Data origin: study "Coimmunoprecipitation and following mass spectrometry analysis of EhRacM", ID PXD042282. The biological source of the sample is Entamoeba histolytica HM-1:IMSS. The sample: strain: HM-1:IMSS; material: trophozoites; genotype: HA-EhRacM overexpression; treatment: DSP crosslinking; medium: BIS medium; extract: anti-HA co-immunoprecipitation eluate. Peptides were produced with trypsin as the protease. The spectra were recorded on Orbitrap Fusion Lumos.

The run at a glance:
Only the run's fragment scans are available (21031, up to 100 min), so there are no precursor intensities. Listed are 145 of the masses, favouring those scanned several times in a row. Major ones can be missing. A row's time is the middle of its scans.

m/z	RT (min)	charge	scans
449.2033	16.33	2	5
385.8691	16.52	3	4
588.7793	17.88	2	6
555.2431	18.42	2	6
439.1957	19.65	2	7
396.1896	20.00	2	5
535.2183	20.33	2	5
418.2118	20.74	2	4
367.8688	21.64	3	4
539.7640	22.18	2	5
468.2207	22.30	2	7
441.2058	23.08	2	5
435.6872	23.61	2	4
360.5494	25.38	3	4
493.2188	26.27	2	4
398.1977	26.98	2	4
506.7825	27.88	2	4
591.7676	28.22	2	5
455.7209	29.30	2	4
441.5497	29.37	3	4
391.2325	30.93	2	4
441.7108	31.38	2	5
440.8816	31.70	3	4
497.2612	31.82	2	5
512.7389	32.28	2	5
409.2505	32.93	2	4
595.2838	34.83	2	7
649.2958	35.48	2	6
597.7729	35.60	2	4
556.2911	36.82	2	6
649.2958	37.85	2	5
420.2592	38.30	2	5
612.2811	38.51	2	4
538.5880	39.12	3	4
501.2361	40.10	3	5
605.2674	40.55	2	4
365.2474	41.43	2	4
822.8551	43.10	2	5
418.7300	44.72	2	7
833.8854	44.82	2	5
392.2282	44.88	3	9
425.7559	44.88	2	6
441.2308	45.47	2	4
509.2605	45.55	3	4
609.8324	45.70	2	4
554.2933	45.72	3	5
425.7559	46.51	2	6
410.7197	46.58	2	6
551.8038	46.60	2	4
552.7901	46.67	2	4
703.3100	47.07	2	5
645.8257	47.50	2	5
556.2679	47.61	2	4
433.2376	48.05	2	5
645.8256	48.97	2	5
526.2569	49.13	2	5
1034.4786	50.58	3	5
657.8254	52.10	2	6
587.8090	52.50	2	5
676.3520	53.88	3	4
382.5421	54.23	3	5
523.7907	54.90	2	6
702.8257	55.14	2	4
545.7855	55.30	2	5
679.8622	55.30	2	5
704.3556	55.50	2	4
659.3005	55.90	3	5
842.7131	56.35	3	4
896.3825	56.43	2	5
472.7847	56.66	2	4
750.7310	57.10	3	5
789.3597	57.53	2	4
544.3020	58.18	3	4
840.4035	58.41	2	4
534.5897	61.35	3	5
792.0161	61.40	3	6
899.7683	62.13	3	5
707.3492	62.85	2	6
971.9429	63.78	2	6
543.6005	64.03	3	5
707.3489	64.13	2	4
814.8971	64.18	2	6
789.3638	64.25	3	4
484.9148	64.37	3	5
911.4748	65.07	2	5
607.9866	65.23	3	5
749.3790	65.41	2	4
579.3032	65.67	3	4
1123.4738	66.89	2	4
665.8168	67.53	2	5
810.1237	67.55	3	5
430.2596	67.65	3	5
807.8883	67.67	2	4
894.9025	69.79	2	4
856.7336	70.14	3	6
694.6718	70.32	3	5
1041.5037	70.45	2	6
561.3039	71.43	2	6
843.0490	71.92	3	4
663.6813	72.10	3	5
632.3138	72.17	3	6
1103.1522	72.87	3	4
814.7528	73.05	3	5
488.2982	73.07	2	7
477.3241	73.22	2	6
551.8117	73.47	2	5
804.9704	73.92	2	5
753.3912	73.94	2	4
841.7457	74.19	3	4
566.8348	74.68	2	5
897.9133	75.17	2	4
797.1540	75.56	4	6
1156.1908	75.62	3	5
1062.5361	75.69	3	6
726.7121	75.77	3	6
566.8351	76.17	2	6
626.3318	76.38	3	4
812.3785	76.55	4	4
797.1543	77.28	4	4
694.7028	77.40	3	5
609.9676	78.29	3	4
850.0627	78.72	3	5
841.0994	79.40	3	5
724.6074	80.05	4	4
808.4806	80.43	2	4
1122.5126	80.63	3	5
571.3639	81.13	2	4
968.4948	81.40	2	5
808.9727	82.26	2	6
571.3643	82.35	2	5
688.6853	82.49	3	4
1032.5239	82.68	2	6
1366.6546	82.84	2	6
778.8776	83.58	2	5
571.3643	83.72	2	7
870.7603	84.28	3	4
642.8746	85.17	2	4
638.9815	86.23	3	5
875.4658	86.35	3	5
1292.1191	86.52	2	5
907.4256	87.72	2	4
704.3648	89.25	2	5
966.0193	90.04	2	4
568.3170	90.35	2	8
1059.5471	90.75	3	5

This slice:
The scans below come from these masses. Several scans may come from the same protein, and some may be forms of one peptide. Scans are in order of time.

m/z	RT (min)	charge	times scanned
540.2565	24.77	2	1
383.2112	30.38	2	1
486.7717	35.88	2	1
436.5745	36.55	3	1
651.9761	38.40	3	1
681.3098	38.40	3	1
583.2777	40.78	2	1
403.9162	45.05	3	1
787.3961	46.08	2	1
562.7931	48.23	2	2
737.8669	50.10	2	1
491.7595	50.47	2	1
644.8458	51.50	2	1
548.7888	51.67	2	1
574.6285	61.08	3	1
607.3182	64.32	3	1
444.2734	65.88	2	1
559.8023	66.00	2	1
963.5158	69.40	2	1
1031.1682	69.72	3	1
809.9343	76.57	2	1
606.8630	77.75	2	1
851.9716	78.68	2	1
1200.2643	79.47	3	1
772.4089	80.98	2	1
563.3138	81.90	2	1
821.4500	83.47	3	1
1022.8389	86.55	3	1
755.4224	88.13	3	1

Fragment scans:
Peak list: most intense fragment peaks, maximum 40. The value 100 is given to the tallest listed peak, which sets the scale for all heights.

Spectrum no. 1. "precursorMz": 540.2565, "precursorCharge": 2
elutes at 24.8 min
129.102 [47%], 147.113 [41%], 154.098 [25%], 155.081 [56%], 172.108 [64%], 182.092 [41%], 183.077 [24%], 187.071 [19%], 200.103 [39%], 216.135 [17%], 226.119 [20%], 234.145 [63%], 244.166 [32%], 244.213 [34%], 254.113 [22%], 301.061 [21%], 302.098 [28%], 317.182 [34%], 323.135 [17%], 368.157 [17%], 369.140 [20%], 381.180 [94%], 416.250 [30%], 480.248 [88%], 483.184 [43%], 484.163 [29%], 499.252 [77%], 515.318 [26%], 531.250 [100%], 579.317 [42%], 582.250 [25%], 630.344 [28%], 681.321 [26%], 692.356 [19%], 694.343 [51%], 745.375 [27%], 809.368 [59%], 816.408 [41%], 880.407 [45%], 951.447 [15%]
Ion assignments: nothing assigned
First choice: none found

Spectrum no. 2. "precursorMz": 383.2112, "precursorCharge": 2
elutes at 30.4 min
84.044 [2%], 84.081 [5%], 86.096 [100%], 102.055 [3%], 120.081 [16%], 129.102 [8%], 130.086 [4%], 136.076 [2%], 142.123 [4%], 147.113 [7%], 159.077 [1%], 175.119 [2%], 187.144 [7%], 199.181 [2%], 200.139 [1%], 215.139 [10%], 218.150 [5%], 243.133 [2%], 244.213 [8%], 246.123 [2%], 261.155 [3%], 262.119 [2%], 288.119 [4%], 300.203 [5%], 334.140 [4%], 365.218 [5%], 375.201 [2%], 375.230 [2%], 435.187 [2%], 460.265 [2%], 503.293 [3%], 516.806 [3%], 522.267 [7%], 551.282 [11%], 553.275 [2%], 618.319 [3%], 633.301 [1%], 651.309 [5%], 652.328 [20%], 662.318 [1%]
Ion assignments: immonium E-H2O 84.044, immonium K-NH3 84.081, immonium L/I 86.096, immonium E 102.055, immonium F 120.081, y1-H2O 129.102, y1-NH3 130.086, y1 147.113, internal TG 159.077, a2 187.144, y2-H2O 200.139, b2 215.139, y2 218.150, internal TGE 288.119, internal GEF 334.140, y3 365.218, internal TGEF 435.187, y5 551.282, y6 652.328
First choice: ITGEFAK (very strong)
Protein: Ubiquitin-conjugating enzyme family protein (EHI_025230, C4M310)

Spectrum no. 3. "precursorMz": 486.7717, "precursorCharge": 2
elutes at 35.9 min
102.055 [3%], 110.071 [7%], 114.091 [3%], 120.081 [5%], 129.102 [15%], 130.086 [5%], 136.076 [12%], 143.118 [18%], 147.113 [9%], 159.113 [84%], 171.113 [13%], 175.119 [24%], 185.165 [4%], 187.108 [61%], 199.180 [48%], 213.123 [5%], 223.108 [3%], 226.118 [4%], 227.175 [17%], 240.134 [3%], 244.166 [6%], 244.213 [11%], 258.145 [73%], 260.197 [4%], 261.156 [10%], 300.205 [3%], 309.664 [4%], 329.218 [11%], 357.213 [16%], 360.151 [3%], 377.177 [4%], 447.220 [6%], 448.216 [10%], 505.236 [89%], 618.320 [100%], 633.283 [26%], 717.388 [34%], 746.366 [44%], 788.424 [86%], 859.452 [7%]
Ion assignments: immonium E 102.055, y1-H2O 129.102, y1-NH3 130.086, y1 147.113, a2 199.180, b2 227.175, y2 261.156, y4 447.220, y6 633.283, y7 746.366, y8 859.452
First choice: IIIGEGENK (very strong)
Protein: Signal recognition particle receptor alpha subunit, putative (EHI_200840, C4M3Y9)
Probable second peptide in the scan: SVAVIGASDR, charge 2, m/z 487.77; its peaks: y1 175.119, b2 187.108, b3 258.145, b4 357.213, y3 377.177, y4 448.216, y5 505.236, y6 618.320, y7 717.388, y8 788.424

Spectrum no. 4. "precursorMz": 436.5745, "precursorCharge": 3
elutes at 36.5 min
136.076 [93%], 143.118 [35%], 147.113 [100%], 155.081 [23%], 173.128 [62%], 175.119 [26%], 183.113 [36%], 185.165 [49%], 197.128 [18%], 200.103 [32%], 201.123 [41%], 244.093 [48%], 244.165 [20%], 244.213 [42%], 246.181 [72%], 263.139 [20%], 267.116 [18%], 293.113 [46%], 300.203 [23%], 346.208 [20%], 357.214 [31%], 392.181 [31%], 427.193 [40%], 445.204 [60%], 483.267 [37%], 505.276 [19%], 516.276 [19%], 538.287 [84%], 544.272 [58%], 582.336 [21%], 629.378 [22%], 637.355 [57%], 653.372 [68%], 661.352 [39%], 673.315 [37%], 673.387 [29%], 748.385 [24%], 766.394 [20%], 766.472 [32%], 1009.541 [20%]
Ion assignments: y1 147.113, b3 200.103, y3 346.208, y4 483.267, y9^2 505.276, y5 582.336, y6 653.372, y9 1009.541
First choice: AGAVDQLAVHAQK (very strong)
Protein: Signal recognition particle receptor alpha subunit, putative (EHI_200840, C4M3Y9)
Probable second peptide in the scan: KDGGSVEVYEVK, charge 3, m/z 437.23; its peaks: y2 246.181, b5 445.204, y4 538.287, b6 544.272, y5 637.355, b7 673.315, y6 766.394

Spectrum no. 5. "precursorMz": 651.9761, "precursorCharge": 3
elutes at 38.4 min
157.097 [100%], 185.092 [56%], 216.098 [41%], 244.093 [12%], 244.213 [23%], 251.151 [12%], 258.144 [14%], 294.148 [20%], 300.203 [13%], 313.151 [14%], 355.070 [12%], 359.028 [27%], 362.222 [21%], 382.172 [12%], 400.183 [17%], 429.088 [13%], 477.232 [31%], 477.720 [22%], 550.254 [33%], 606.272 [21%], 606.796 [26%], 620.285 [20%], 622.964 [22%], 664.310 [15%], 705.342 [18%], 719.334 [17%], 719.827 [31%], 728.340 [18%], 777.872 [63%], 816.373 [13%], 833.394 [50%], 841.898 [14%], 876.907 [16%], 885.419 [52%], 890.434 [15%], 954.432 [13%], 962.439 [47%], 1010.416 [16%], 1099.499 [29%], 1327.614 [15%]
Ion assignments: a2 157.097, b2 185.092, internal SQ 216.098, internal QD 244.093, internal LH 251.151, y2-H2O 258.144, internal PSQ 313.151, b4-H2O 382.172, b4 400.183, y4 477.232, y9^2 550.254, y5 606.272, y10^2 606.796, y16^3 622.964, y11^2 664.310, y6 705.342, y12-H2O^2 719.334, y12-NH3^2 719.827, y12^2 728.340, y13^2 777.872, y7-NH3 816.373, y7 833.394, y14^2 841.898, y15-NH3^2 876.907, y15^2 885.419, y8 962.439, y9 1099.499, y11 1327.614
First choice: SPSQVQDLHEQVESNEK (very strong)
Protein: TLDc domain-containing protein (EHI_201280, C4M6Q7)

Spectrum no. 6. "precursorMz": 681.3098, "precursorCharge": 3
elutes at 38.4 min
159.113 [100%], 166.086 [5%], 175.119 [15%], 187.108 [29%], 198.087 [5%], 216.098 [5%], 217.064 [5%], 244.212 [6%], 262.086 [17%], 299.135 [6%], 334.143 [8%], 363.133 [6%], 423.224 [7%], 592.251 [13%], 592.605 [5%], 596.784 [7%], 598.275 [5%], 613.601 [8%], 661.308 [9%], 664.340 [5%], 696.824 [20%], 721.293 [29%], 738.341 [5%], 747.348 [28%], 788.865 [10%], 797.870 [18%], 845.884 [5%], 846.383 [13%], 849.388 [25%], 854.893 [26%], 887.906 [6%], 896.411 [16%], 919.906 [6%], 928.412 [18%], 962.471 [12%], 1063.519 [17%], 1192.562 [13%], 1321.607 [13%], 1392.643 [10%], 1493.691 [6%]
Ion assignments: a2 159.113, y1 175.119, b2 187.108, internal NT-H2O 198.087, internal NT 216.098, internal M(ox)N 262.086, b3 334.143, internal M(ox)NT 363.133, y4 592.251, y9^2 596.784, y11^2 696.824, y5 721.293, y12-H2O^2 738.341, y12^2 747.348, y13-H2O^2 788.865, y13^2 797.870, y14-H2O^2 845.884, y14-NH3^2 846.383, y6 849.388, y14^2 854.893, y15-CH4SO^2 896.411, y15-NH3^2 919.906, y15^2 928.412, y7 962.471, y8 1063.519, y9 1192.562, y11 1392.643, y12 1493.691
First choice: SVM(ox)NTTAEETLKEC(cam)QER (very strong)
Protein: Signal recognition particle receptor alpha subunit, putative (EHI_200840, C4M3Y9)

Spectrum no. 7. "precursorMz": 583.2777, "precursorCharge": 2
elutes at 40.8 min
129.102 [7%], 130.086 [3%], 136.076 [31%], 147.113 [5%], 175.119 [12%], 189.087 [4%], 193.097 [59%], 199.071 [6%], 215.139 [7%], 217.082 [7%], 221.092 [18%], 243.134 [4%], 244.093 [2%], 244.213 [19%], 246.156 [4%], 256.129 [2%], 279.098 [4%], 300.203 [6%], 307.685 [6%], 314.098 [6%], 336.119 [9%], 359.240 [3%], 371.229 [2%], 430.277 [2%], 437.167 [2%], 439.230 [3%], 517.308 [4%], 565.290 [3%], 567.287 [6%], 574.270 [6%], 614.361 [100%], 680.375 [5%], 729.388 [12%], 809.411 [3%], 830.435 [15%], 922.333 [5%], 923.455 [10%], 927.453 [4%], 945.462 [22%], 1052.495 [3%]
Ion assignments: immonium Y 136.076, y1 175.119, internal DT-CO 189.087, a2 193.097, internal DT-H2O 199.071, internal DT 217.082, b2 221.092, y2 246.156, internal PSA 256.129, internal YD 279.098, y6^2 307.685, b3 336.119, y3 359.240, y4 430.277, b4 437.167, y5 517.308, prec-H2O^2 574.270, y6 614.361, y7 729.388, y8 830.435, y9-H2O 927.453, y9 945.462
First choice: GYDTDPSAIAR (very strong)
Protein: Signal recognition particle receptor alpha subunit, putative (EHI_200840, C4M3Y9)

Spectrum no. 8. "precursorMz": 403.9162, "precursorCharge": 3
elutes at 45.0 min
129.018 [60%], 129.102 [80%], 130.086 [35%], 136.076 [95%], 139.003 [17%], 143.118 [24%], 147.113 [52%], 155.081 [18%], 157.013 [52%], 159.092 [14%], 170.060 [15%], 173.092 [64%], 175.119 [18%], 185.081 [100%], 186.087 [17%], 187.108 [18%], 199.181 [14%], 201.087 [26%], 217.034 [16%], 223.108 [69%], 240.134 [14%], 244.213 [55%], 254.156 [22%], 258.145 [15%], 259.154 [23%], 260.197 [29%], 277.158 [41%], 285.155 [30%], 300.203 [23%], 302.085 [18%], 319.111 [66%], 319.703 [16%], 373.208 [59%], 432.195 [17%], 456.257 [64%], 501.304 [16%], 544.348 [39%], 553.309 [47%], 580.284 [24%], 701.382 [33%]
Ion assignments: y1-H2O 129.102, y1-NH3 130.086, y1 147.113, y2 260.197, b5^2 277.158, internal NAV 285.155, b4 456.257, y5 544.348, b5 553.309
First choice: LRGEPINAVIK (very strong)
Protein: Signal recognition particle receptor alpha subunit, putative (EHI_200840, C4M3Y9)

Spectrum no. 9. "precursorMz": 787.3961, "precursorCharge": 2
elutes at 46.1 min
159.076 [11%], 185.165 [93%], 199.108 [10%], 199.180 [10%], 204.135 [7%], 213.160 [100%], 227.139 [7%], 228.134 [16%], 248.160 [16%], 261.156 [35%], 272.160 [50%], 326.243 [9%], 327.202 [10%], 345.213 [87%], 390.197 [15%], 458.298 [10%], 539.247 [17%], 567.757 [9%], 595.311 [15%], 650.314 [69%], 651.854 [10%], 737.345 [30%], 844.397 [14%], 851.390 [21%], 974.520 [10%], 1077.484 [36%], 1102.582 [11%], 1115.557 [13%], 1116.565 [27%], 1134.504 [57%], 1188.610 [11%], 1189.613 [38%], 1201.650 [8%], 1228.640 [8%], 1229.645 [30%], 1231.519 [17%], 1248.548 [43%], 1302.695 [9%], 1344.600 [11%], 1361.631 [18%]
Ion assignments: a2 185.165, y2 204.135, b2 213.160, internal IN 228.134, y3 261.156, b3 326.243, y4 390.197, y10^2 539.247, y11^2 567.757, y6 650.314, y7 737.345, y8 851.390, y10 1077.484, y11 1134.504, y12-NH3 1231.519, y12 1248.548, y13-NH3 1344.600, y13 1361.631
First choice: VIINGPENSPYEGGK (very strong)
Protein: Ubiquitin-conjugating enzyme family protein (EHI_025230, C4M310)
Probable second peptide in the scan: TGLLSQEKEEIPTK, charge 2, m/z 786.93; its peaks: b2 159.076, y2 248.160, b3 272.160, y3 345.213, y4 458.298, b10 1115.557, y10 1188.610, b11 1228.640

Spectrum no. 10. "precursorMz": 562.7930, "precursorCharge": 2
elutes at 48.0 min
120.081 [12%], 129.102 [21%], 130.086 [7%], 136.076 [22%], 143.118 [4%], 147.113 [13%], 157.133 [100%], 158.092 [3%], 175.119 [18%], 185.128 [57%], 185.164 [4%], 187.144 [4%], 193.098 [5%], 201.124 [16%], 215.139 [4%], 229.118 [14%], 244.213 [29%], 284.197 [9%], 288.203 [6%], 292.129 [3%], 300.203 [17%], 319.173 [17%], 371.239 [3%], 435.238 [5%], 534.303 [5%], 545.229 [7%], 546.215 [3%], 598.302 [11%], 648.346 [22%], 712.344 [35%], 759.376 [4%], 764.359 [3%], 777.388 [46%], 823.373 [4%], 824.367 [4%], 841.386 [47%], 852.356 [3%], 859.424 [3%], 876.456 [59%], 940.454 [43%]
Ion assignments: immonium Y 136.076, a2 157.133, y1-NH3 158.092, y1 175.119, b2 185.128, internal VE-CO 201.124, internal VE 229.118, b3 284.197, y2 288.203, y3-CH4SO 371.239, y3 435.238, y4-CH4SO 534.303, y4 598.302, y5-CH4SO 648.346, y5 712.344, y6-CH4SO 777.388, y6-H2O 823.373, y6-NH3 824.367, y6 841.386, y7-CH4SO 876.456, y7 940.454
First choice: AIVENYM(ox)IR (very strong)
Protein: Signal recognition particle receptor alpha subunit, putative (EHI_200840, C4M3Y9)

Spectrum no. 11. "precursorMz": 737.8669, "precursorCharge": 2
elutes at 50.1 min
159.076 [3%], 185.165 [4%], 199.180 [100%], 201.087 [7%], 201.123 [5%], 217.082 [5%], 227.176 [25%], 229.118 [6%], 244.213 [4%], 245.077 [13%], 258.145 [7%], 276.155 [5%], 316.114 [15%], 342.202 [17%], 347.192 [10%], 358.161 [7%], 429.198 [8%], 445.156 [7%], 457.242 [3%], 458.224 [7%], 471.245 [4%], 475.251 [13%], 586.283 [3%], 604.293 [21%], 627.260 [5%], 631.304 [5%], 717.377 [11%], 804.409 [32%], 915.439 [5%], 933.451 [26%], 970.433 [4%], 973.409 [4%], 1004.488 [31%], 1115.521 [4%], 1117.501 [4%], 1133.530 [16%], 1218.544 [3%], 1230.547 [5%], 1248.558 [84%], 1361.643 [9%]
Ion assignments: a2 199.180, internal EA 201.087, internal SI 201.123, internal ES 217.082, b2 227.176, internal ID 229.118, internal DE 245.077, y2-H2O 258.145, y2 276.155, internal DEA 316.114, b3 342.202, y3 347.192, internal IDE 358.161, internal IDEA 429.198, internal DEAE 445.156, y4-H2O 457.242, y4-NH3 458.224, b4 471.245, y4 475.251, y5-H2O 586.283, y5 604.293, y6 717.377, y7 804.409, y8-H2O 915.439, y8 933.451, y9 1004.488, y10-H2O 1115.521, y10 1133.530, y11-H2O 1230.547, y11 1248.558, y12 1361.643
First choice: IIDEAESIEQAEK (very strong)
Protein: Signal recognition particle receptor alpha subunit, putative (EHI_200840, C4M3Y9)

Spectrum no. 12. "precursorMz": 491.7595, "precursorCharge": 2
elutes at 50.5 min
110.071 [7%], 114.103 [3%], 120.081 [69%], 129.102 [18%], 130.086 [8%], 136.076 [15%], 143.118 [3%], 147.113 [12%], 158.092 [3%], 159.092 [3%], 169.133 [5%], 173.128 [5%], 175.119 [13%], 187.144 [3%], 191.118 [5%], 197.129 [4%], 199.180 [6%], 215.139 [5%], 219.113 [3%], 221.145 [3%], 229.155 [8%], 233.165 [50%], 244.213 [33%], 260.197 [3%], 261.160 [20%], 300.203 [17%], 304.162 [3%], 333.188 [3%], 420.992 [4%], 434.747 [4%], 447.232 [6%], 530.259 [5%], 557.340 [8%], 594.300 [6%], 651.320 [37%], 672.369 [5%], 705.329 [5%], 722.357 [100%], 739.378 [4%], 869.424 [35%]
Ion assignments: immonium F 120.081, y1-NH3 158.092, y1 175.119, internal FA-CO 191.118, internal FA 219.113, a2 233.165, b2 261.160, y3 333.188, y4 447.232, y5 594.300, y6 651.320, y7-NH3 705.329, y7 722.357, y8 869.424
First choice: IFAGFNGTR (very strong)
Protein: Signal recognition particle receptor alpha subunit, putative (EHI_200840, C4M3Y9)

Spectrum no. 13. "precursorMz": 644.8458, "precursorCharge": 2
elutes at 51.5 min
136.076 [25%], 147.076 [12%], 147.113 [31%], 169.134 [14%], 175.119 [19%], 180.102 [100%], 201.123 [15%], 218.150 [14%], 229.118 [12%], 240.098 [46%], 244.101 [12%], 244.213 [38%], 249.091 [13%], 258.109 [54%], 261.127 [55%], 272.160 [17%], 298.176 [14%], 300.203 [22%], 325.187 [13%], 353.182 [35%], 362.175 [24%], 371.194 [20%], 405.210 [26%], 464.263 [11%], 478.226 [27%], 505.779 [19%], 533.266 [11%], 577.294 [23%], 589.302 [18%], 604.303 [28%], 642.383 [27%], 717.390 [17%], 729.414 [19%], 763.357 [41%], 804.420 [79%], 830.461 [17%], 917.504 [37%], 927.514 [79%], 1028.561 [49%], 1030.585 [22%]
Ion assignments: y1 147.113, y2-NH3 201.123, y2 218.150, b2 261.127, b3-CH4SO 298.176, b3 362.175, y9^2 464.263, y10-H2O^2 505.779, y6 642.383, y7 729.414, y8 830.461, y9 927.514, y10 1028.561
First choice: IM(ox)TPTSPIDVAK (very strong)
Protein: Signal recognition particle receptor alpha subunit, putative (EHI_200840, C4M3Y9)

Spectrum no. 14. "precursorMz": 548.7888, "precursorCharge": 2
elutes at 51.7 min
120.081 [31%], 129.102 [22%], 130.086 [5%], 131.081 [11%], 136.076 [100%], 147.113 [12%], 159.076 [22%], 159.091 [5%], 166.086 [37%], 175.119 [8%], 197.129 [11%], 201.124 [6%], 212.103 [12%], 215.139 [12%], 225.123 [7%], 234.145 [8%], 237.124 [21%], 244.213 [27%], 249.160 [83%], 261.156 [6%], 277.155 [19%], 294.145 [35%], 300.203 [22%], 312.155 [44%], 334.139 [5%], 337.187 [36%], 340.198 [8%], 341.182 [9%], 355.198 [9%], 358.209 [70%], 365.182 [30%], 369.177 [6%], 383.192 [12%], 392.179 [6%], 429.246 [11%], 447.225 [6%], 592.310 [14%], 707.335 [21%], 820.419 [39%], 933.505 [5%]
Ion assignments: y1-H2O 129.102, y1-NH3 130.086, immonium Y 136.076, y1 147.113, internal PN 212.103, a2 249.160, y2 261.156, b2 277.155, y3-H2O 340.198, y3-NH3 341.182, y3 358.209, internal IDY 392.179, y4 429.246, y5 592.310, y6 707.335, y7 820.419, y8 933.505
First choice: YIIDYAPNK (very strong)
Protein: Signal recognition particle receptor alpha subunit, putative (EHI_200840, C4M3Y9)

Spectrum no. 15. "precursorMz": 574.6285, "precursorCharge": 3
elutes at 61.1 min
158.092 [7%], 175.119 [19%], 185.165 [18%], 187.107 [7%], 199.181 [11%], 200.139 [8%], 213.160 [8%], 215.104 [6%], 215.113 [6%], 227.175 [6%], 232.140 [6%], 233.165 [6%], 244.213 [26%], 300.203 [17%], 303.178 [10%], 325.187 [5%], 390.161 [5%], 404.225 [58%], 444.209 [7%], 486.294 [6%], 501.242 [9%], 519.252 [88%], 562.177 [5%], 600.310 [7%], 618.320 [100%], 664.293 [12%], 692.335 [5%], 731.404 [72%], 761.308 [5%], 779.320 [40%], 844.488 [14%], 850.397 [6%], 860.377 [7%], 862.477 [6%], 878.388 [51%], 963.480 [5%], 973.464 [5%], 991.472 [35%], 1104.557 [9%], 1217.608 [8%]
Ion assignments: y1-NH3 158.092, y1 175.119, internal VL-CO 185.165, internal DV-CO 187.107, internal LL-CO 199.181, b2 200.139, internal VL 213.160, internal DV 215.104, y2-NH3 215.113, internal LL 227.175, y2 232.140, y3 303.178, b7^2 390.161, y4 404.225, b4 444.209, y5-H2O 501.242, y5 519.252, y6-H2O 600.310, y6 618.320, b6 664.293, y7 731.404, b7-H2O 761.308, b7 779.320, y8 844.488, a8 850.397, b8-H2O 860.377, b8 878.388, a9 963.480, b9-H2O 973.464, b9 991.472, b10 1104.557
First choice: AKEDGYDVLLVDTAGR (very strong)
Protein: Signal recognition particle receptor alpha subunit, putative (EHI_200840, C4M3Y9)

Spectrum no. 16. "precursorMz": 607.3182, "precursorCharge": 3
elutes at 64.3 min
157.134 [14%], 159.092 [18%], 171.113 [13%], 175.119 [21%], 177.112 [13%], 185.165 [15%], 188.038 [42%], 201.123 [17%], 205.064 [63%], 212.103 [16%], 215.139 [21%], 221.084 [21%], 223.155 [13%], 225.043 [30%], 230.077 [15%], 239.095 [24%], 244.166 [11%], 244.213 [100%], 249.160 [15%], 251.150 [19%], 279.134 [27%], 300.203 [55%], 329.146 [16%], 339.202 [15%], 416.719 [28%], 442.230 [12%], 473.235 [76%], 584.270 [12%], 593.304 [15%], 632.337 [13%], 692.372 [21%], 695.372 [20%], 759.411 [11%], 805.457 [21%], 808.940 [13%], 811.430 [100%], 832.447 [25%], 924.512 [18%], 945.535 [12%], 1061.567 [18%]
Ion assignments: b2 205.064, internal VDN 329.146, internal PLQ 339.202, internal VDNI 442.230, y4 473.235, y5-NH3 584.270, b7-CH4SO 695.372, y7 811.430, y8 924.512, y9 1061.567
First choice: GM(ox)VDNIIHIPLQPNDK (strong)
Protein: CUE domain-containing protein (EHI_006830, C4M0F6)

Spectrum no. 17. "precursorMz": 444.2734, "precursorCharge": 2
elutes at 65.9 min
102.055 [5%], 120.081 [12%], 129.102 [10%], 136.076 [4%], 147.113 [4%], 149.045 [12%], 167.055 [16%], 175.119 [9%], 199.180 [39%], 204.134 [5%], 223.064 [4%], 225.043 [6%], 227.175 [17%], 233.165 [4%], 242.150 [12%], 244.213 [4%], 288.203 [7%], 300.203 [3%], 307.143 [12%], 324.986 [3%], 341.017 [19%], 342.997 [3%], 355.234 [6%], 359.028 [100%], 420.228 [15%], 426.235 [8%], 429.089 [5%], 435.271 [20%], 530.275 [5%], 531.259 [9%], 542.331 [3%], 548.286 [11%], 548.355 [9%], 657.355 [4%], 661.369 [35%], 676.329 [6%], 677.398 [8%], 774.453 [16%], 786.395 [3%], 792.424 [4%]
Ion assignments: y1-H2O 129.102, y1 147.113, a2 199.180, b2 227.175, y2 307.143, internal IIQ 355.234, y3 420.228, prec-H2O^2 435.271, y4-H2O 530.275, y4-NH3 531.259, y4 548.286, y5 661.369, y6 774.453
First choice: IIIQIC(cam)K (very strong)
Protein: Haloacid dehalogenase-like hydrolase, putative (EHI_149870, C4M9D2)
Probable second peptide in the scan: KSLNVDELFIR, charge 3, m/z 445.25; its peaks: y1 175.119, y2 288.203, b5 542.331, y4 548.355, b6 657.355, y5 677.398, b7 786.395, y6 792.424

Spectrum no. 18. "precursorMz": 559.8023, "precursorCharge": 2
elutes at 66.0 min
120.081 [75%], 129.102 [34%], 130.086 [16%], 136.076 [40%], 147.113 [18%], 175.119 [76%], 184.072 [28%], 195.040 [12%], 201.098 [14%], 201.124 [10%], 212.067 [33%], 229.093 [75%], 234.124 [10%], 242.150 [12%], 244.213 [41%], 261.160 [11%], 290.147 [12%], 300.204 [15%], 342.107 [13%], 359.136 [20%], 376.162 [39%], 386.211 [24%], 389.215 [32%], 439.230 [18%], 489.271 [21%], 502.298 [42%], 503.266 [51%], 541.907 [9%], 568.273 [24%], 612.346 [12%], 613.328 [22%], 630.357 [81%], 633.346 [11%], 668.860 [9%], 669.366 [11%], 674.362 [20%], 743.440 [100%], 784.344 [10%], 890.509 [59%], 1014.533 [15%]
Ion assignments: immonium F 120.081, y1 175.119, a2 201.098, b2-NH3 212.067, b2 229.093, internal LQ 242.150, internal FL 261.160, y2 290.147, b3-NH3 359.136, b3 376.162, y3 389.215, y4 502.298, y5-H2O 612.346, y5-NH3 613.328, y5 630.357, y6 743.440, y7 890.509
First choice: NNFLQIVDR (very strong)
Protein: CUE domain-containing protein (EHI_006830, C4M0F6)

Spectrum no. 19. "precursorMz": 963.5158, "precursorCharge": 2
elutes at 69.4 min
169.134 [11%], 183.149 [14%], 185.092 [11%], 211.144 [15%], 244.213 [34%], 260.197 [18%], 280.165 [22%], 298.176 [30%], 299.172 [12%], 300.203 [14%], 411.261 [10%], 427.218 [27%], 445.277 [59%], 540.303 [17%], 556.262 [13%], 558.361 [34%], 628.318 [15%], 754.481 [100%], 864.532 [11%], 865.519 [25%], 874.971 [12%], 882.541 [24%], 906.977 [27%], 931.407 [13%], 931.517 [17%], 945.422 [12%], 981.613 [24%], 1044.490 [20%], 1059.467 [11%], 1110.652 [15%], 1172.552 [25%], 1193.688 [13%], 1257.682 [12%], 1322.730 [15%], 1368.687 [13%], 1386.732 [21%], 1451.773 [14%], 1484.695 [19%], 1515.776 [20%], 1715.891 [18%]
Ion assignments: a2 183.149, internal PS 185.092, b2 211.144, y2 260.197, b3-H2O 280.165, b3 298.176, internal IGQ 299.172, b4 411.261, internal PSLE 427.218, y4 445.277, b5 540.303, internal PSLEE 556.262, y5 558.361, y7 754.481, y8-NH3 865.519, y16-CH4SO^2 874.971, y8 882.541, y16^2 906.977, prec-CH4SO^2 931.517, b8 945.422, y9 981.613, b9 1044.490, y10 1110.652, b10 1172.552, y11-CH4SO 1193.688, y11 1257.682, y12-CH4SO 1322.730, y12 1386.732, y13-CH4SO 1451.773, y13 1515.776, y15 1715.891
First choice: IPSLEEM(ox)EVQPVIGQLK (very strong)
Protein: TLDc domain-containing protein (EHI_201280, C4M6Q7)

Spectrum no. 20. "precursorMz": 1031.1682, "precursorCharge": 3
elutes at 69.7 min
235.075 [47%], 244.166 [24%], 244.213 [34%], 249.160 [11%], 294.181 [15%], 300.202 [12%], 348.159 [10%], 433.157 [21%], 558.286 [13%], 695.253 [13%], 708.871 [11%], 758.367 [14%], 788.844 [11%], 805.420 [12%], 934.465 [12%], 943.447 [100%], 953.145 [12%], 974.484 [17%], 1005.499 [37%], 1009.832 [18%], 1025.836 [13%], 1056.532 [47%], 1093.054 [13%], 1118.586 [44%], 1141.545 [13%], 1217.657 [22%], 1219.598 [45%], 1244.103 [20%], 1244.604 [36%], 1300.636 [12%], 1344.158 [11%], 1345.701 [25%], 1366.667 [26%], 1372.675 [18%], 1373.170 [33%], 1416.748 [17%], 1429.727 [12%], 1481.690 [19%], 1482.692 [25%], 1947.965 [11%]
Ion assignments: b2 235.075, y2 294.181, b3 348.159, y12^2 708.871, b15^2 788.844, y6 805.420, y7 934.465, y26^3 953.145, y17^2 974.484, y8 1005.499, prec-CH4SO^3 1009.832, y9 1118.586, y20-NH3^2 1141.545, y10 1217.657, y22^2 1244.103, y22^2+i 1244.604, y23^2 1300.636, y24^2 1344.158, y11 1345.701, y25^2 1372.675, y25^2+i 1373.170, y12 1416.748, y17 1947.965
First choice: SM(ox)LGSLSTDHVSDTEVAQVLAERPEEFK (very strong)
Protein: Ubiquitin-conjugating enzyme family protein (EHI_025230, C4M310)
Probable second peptide in the scan: STEDFDFYIGQEAENAPK, charge 2, m/z 1030.96; its peaks: y2 244.166, b4 433.157, y5 558.286, b6 695.253, y7 758.367, y9 943.447, y10 1056.532, y11 1219.598, y12 1366.667, y13 1481.690

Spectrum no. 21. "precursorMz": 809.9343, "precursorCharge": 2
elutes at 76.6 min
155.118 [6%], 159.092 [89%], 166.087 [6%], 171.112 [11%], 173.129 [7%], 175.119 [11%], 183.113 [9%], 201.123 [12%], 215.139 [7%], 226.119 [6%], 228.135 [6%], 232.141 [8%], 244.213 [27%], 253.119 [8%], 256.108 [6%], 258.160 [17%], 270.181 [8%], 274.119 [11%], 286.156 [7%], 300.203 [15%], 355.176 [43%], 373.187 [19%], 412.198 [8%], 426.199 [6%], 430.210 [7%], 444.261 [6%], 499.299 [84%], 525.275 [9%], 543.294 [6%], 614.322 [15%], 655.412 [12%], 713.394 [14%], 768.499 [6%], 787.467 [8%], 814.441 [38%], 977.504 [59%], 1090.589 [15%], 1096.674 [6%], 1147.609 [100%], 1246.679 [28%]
Ion assignments: immonium W 159.092, internal GL 171.112, internal TV-CO 173.129, y1 175.119, internal TV-H2O 183.113, internal TV 201.123, y2 232.141, internal SW-H2O 256.108, internal WV-CO 258.160, internal VGL 270.181, internal SW 274.119, internal WV 286.156, b3-H2O 355.176, b3 373.187, internal SWVG 430.210, y5 499.299, y6 614.322, y7 713.394, y8 814.441, y9 977.504, y10 1090.589, y11 1147.609, y12 1246.679
First choice: VSWVGLYTVDGPIGR (very strong)
Protein: CUE domain-containing protein (EHI_006830, C4M0F6)

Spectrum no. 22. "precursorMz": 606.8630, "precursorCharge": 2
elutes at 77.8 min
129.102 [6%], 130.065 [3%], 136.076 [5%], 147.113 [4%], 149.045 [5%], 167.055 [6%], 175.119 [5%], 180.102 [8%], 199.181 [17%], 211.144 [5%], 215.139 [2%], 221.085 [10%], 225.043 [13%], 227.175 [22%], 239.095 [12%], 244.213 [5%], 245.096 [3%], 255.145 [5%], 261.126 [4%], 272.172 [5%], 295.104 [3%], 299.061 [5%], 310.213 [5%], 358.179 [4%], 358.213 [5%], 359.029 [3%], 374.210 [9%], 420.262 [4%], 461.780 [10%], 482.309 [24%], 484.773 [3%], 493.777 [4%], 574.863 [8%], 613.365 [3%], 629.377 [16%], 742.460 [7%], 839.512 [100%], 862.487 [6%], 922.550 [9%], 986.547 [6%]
Ion assignments: y1 175.119, a2 199.181, internal PL 211.144, b2 227.175, internal M(ox)P 245.096, y2-NH3 255.145, internal LM(ox) 261.126, y2 272.172, b3-CH4SO 310.213, internal LM(ox)P 358.179, internal PLF 358.213, b3 374.210, y7^2 420.262, y8-CH4SO^2 461.780, y4 482.309, y8^2 493.777, prec-CH4SO^2 574.863, y5 629.377, y6 742.460, y7 839.512, y8-CH4SO 922.550, y8 986.547
First choice: ILM(ox)PLFPLPR (very strong)
Protein: CUE domain-containing protein (EHI_006830, C4M0F6)

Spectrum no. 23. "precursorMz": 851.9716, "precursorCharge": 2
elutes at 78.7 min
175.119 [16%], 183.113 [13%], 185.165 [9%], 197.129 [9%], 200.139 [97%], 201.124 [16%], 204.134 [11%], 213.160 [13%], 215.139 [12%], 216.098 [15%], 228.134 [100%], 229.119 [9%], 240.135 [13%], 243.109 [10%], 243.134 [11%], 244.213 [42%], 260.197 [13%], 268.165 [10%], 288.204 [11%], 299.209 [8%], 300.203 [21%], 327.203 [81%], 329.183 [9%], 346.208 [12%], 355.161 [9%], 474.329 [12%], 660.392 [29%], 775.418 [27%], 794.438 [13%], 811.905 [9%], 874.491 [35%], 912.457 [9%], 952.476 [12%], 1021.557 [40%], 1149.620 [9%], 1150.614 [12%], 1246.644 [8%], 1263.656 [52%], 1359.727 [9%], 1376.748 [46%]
Ion assignments: internal LV-CO 185.165, internal TI-H2O 197.129, a2 200.139, internal LV 213.160, internal TI 215.139, b2 228.134, internal NQ 243.109, y2 260.197, a3 299.209, b3 327.203, y4 474.329, y6 660.392, y7 775.418, y8 874.491, y9 1021.557, y10 1149.620, y10+i 1150.614, y11-NH3 1246.644, y11 1263.656, y12-NH3 1359.727, y12 1376.748
First choice: NLVLNQFVDGETILK (very strong)
Protein: Importin alpha (EHI_181150, C4M603)

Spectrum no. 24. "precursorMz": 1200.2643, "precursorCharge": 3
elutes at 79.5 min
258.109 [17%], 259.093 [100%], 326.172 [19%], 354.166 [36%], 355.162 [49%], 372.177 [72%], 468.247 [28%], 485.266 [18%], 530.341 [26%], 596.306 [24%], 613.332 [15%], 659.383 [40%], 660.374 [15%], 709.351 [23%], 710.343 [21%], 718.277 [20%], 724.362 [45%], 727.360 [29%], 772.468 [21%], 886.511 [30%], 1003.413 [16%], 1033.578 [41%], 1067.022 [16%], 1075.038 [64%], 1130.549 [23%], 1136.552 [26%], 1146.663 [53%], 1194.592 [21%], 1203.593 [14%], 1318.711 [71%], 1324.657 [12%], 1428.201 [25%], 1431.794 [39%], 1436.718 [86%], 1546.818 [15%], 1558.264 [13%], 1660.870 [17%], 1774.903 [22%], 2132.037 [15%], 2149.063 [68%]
Ion assignments: internal QE 258.109, b2 259.093, b3-H2O 354.166, internal PQE 355.162, b3 372.177, internal PQEI 468.247, y4 530.341, internal PQEIQ 596.306, y5 659.383, b6-H2O 709.351, internal PNYNND 718.277, internal PQEIQQ 724.362, b6 727.360, y6 772.468, y7 886.511, y8 1033.578, y18^2 1075.038, y19-NH3^2 1130.549, y9 1146.663, b10 1194.592, y11 1318.711, y24-NH3^2 1428.201, y12 1431.794, y24^2 1436.718, y13 1546.818, y14 1660.870, y15 1774.903, y18-NH3 2132.037, y18 2149.063
First choice: EEILNQPQEIQQPNYNNDIGDIFNIENLKR (very strong)
Protein: Uncharacterized protein (EHI_048730, C4M2Y6)

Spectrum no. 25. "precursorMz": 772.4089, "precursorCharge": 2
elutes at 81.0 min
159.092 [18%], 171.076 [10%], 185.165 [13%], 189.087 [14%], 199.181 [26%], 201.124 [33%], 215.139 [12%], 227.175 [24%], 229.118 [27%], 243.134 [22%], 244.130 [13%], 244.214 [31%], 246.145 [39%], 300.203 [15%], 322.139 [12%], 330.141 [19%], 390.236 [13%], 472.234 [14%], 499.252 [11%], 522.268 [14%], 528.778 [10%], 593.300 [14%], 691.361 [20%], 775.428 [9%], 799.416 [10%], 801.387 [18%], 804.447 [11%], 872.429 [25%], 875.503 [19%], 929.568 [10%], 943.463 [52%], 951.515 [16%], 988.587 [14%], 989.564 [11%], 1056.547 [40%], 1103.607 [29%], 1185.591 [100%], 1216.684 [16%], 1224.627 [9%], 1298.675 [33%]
Ion assignments: b2-H2O 171.076, b2 189.087, internal LL-CO 199.181, internal LE-CO 215.139, internal LL 227.175, y2-NH3 229.118, internal LE 243.134, y2 246.145, b9^2 472.234, b10^2 528.778, b11^2 593.300, b7 801.387, b8 872.429, b9 943.463, b10 1056.547, b11 1185.591, b12 1298.675
First choice: TSAQYLHAALELLN (very strong)
Protein: Vta1/callose synthase N-terminal domain-containing protein (EHI_010040, C4M0R8)

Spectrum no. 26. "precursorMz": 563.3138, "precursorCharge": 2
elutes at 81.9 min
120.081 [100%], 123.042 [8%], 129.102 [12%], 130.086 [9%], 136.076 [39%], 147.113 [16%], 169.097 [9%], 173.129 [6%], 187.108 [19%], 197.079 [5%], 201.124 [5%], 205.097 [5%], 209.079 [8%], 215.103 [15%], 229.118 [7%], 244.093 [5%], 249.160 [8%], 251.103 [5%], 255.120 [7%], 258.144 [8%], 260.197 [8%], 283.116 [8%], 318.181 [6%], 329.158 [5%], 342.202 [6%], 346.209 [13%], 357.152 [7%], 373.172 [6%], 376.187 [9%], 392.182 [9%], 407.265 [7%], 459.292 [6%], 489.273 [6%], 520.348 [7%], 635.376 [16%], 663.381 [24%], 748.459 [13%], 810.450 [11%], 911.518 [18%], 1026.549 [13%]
Ion assignments: immonium F 120.081, y1-H2O 129.102, y1-NH3 130.086, immonium Y 136.076, y1 147.113, a2 187.108, internal ID-CO 201.124, b2 215.103, internal ID 229.118, y2 260.197, internal IDL 342.202, internal DLF 376.187, internal DYI 392.182, y3 407.265, internal IDLF 489.273, y4 520.348, y5 635.376, y6 748.459, y7 911.518, y8 1026.549
First choice: VDYIDLFIK (very strong)
Protein: Signal recognition particle receptor alpha subunit, putative (EHI_200840, C4M3Y9)
Probable second peptide in the scan: TSTTVDQFFGFIAQK, charge 3, m/z 563.96; its peaks: y3 346.209, y4 459.292, y6 663.381, y7 810.450

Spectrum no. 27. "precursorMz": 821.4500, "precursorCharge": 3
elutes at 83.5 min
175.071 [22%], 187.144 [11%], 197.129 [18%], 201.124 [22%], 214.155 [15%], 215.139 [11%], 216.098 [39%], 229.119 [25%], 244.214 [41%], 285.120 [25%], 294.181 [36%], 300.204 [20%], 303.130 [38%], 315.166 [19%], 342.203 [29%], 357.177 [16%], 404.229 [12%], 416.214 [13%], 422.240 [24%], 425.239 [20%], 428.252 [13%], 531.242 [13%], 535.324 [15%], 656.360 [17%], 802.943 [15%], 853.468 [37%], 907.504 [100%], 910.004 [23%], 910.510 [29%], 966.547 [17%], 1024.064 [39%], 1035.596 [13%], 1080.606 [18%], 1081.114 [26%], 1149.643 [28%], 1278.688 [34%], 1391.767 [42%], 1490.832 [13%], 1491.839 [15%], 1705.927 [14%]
Ion assignments: b2 175.071, internal LT-CO 187.144, internal LT-H2O 197.129, internal ID-CO 201.124, internal LT 215.139, internal SQ 216.098, internal ID 229.119, b3-H2O 285.120, y2 294.181, b3 303.130, internal TNV 315.166, internal IDL 342.203, internal QID 357.177, y3-H2O 404.229, b4 416.214, y3 422.240, internal LTNV 428.252, b5 531.242, y4 535.324, y13^2 802.943, y14^2 853.468, y7 907.504, y15^2 910.004, y15^2+i 910.510, y16^2 966.547, y17^2 1024.064, y8 1035.596, y18^2 1080.606, y18^2+i 1081.114, y9 1149.643, y10 1278.688, y11 1391.767, y12 1490.832, y12+i 1491.839, y14 1705.927
First choice: SSQIDLLTNVIENKPQFIQFK (very strong)
Protein: Vta1/callose synthase N-terminal domain-containing protein (EHI_010040, C4M0R8)

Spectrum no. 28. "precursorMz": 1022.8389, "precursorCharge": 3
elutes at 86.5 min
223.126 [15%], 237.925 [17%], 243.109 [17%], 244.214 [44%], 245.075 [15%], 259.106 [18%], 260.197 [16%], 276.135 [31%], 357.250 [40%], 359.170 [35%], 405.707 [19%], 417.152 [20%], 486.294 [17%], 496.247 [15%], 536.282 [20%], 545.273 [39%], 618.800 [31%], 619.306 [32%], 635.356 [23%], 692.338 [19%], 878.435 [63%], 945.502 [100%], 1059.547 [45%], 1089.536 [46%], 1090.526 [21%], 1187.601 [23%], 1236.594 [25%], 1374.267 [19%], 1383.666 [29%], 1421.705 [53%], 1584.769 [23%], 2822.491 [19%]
Ion assignments: internal QN 243.109, y2 260.197, internal FQ 276.135, y3 357.250, internal PNF 359.170, y4 486.294, b5 536.282, b11^2 545.273, b12^2 618.800, b12^2+i 619.306, b6 635.356, b13^2 692.338, b9 878.435, y8 945.502, y9 1059.547, b11 1089.536, y10 1187.601, b12 1236.594, b13 1383.666, y12 1421.705, y13 1584.769
First choice: LGDLHVGADPNFFVYSFQNPFNTEPLK (very strong)
Protein: TLDc domain-containing protein (EHI_201280, C4M6Q7)

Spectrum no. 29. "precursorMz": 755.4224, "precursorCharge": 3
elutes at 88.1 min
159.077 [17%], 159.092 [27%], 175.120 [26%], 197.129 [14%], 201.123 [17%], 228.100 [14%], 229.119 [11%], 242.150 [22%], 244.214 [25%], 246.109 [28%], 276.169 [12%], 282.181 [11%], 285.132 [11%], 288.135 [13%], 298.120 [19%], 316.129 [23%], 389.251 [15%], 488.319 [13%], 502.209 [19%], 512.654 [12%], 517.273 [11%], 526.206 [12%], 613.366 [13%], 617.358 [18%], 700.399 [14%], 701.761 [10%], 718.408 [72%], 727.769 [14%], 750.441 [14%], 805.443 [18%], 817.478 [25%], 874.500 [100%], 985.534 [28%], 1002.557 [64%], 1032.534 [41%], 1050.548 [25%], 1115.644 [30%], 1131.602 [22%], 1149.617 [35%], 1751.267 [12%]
Ion assignments: internal GT 159.077, y1 175.120, internal LS 201.123, internal SGT-H2O 228.100, internal EV 229.119, internal IQ 242.150, internal SGT 246.109, y2 276.169, y3 389.251, y4 488.319, y5 617.358, y6-H2O 700.399, y6 718.408, b7 805.443, y7 817.478, y8 874.500, y9-NH3 985.534, y9 1002.557, b10-H2O 1032.534, b10 1050.548, y10 1115.644, b11-H2O 1131.602, b11 1149.617
First choice: KVDTFTLSGTVIQGVTEVLTR (very strong)
Protein: Signal recognition particle receptor alpha subunit, putative (EHI_200840, C4M3Y9)

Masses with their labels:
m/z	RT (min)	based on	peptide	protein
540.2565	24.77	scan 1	no label	-
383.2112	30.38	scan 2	ITGEFAK	Ubiquitin-conjugating enzyme family protein (C4M310)
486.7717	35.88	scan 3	IIIGEGENK	Signal recognition particle receptor alpha subunit, putative (C4M3Y9)
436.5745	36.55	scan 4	AGAVDQLAVHAQK	Signal recognition particle receptor alpha subunit, putative (C4M3Y9)
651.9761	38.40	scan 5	SPSQVQDLHEQVESNEK	TLDc domain-containing protein (C4M6Q7)
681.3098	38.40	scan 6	SVM(ox)NTTAEETLKEC(cam)QER	Signal recognition particle receptor alpha subunit, putative (C4M3Y9)
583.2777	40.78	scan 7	GYDTDPSAIAR	Signal recognition particle receptor alpha subunit, putative (C4M3Y9)
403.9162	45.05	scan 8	LRGEPINAVIK	Signal recognition particle receptor alpha subunit, putative (C4M3Y9)
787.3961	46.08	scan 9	VIINGPENSPYEGGK	Ubiquitin-conjugating enzyme family protein (C4M310)
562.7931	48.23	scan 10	AIVENYM(ox)IR	Signal recognition particle receptor alpha subunit, putative (C4M3Y9)
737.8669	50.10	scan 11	IIDEAESIEQAEK	Signal recognition particle receptor alpha subunit, putative (C4M3Y9)
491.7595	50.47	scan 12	IFAGFNGTR	Signal recognition particle receptor alpha subunit, putative (C4M3Y9)
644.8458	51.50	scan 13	IM(ox)TPTSPIDVAK	Signal recognition particle receptor alpha subunit, putative (C4M3Y9)
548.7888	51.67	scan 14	YIIDYAPNK	Signal recognition particle receptor alpha subunit, putative (C4M3Y9)
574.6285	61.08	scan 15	AKEDGYDVLLVDTAGR	Signal recognition particle receptor alpha subunit, putative (C4M3Y9)
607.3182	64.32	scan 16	GM(ox)VDNIIHIPLQPNDK	CUE domain-containing protein (C4M0F6)
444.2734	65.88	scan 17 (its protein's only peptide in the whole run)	IIIQIC(cam)K	Haloacid dehalogenase-like hydrolase, putative (C4M9D2) (rests on one peptide)
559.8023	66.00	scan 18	NNFLQIVDR	CUE domain-containing protein (C4M0F6)
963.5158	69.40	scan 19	IPSLEEM(ox)EVQPVIGQLK	TLDc domain-containing protein (C4M6Q7)
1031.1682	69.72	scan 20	SM(ox)LGSLSTDHVSDTEVAQVLAERPEEFK	Ubiquitin-conjugating enzyme family protein (C4M310)
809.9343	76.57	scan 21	VSWVGLYTVDGPIGR	CUE domain-containing protein (C4M0F6)
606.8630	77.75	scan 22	ILM(ox)PLFPLPR	CUE domain-containing protein (C4M0F6)
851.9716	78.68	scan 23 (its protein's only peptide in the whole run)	NLVLNQFVDGETILK	Importin alpha (C4M603) (rests on one peptide)
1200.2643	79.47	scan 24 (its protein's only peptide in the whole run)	EEILNQPQEIQQPNYNNDIGDIFNIENLKR	Uncharacterized protein (C4M2Y6) (rests on one peptide)
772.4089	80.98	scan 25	TSAQYLHAALELLN	Vta1/callose synthase N-terminal domain-containing protein (C4M0R8)
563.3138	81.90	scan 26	VDYIDLFIK	Signal recognition particle receptor alpha subunit, putative (C4M3Y9)
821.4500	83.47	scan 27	SSQIDLLTNVIENKPQFIQFK	Vta1/callose synthase N-terminal domain-containing protein (C4M0R8)
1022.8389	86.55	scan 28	LGDLHVGADPNFFVYSFQNPFNTEPLK	TLDc domain-containing protein (C4M6Q7)
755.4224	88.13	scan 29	KVDTFTLSGTVIQGVTEVLTR	Signal recognition particle receptor alpha subunit, putative (C4M3Y9)

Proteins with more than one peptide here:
- Scans 2, 9 and 20: 3 peptides of Ubiquitin-conjugating enzyme family protein (EHI_025230, C4M310). These scans cover residues 5-11, 34-48 and 113-140 of its 152 residues.
- Scans 3, 4, 6, 7, 8, 10, 11, 12, 13, 14, 15, 26 and 29: 13 peptides of Signal recognition particle receptor alpha subunit, putative (EHI_200840, C4M3Y9). These scans cover residues 22-32, 45-53, 74-82, 101-117, 157-165, 188-209, 239-271, 323-335, 344-354, 360-375 and 420-428 of its 488 residues.
- Scans 5, 19 and 28: 3 peptides of TLDc domain-containing protein (EHI_201280, C4M6Q7). These scans cover residues 154-170, 212-228 and 294-320 of its 398 residues.
- Scans 16, 18, 21 and 22: 4 peptides of CUE domain-containing protein (EHI_006830, C4M0F6). These scans cover residues 114-123, 206-214, 289-303 and 313-328 of its 362 residues.
- Scans 25 and 27: 2 peptides of Vta1/callose synthase N-terminal domain-containing protein (EHI_010040, C4M0R8). These scans cover residues 54-74 and 260-273 of its 273 residues.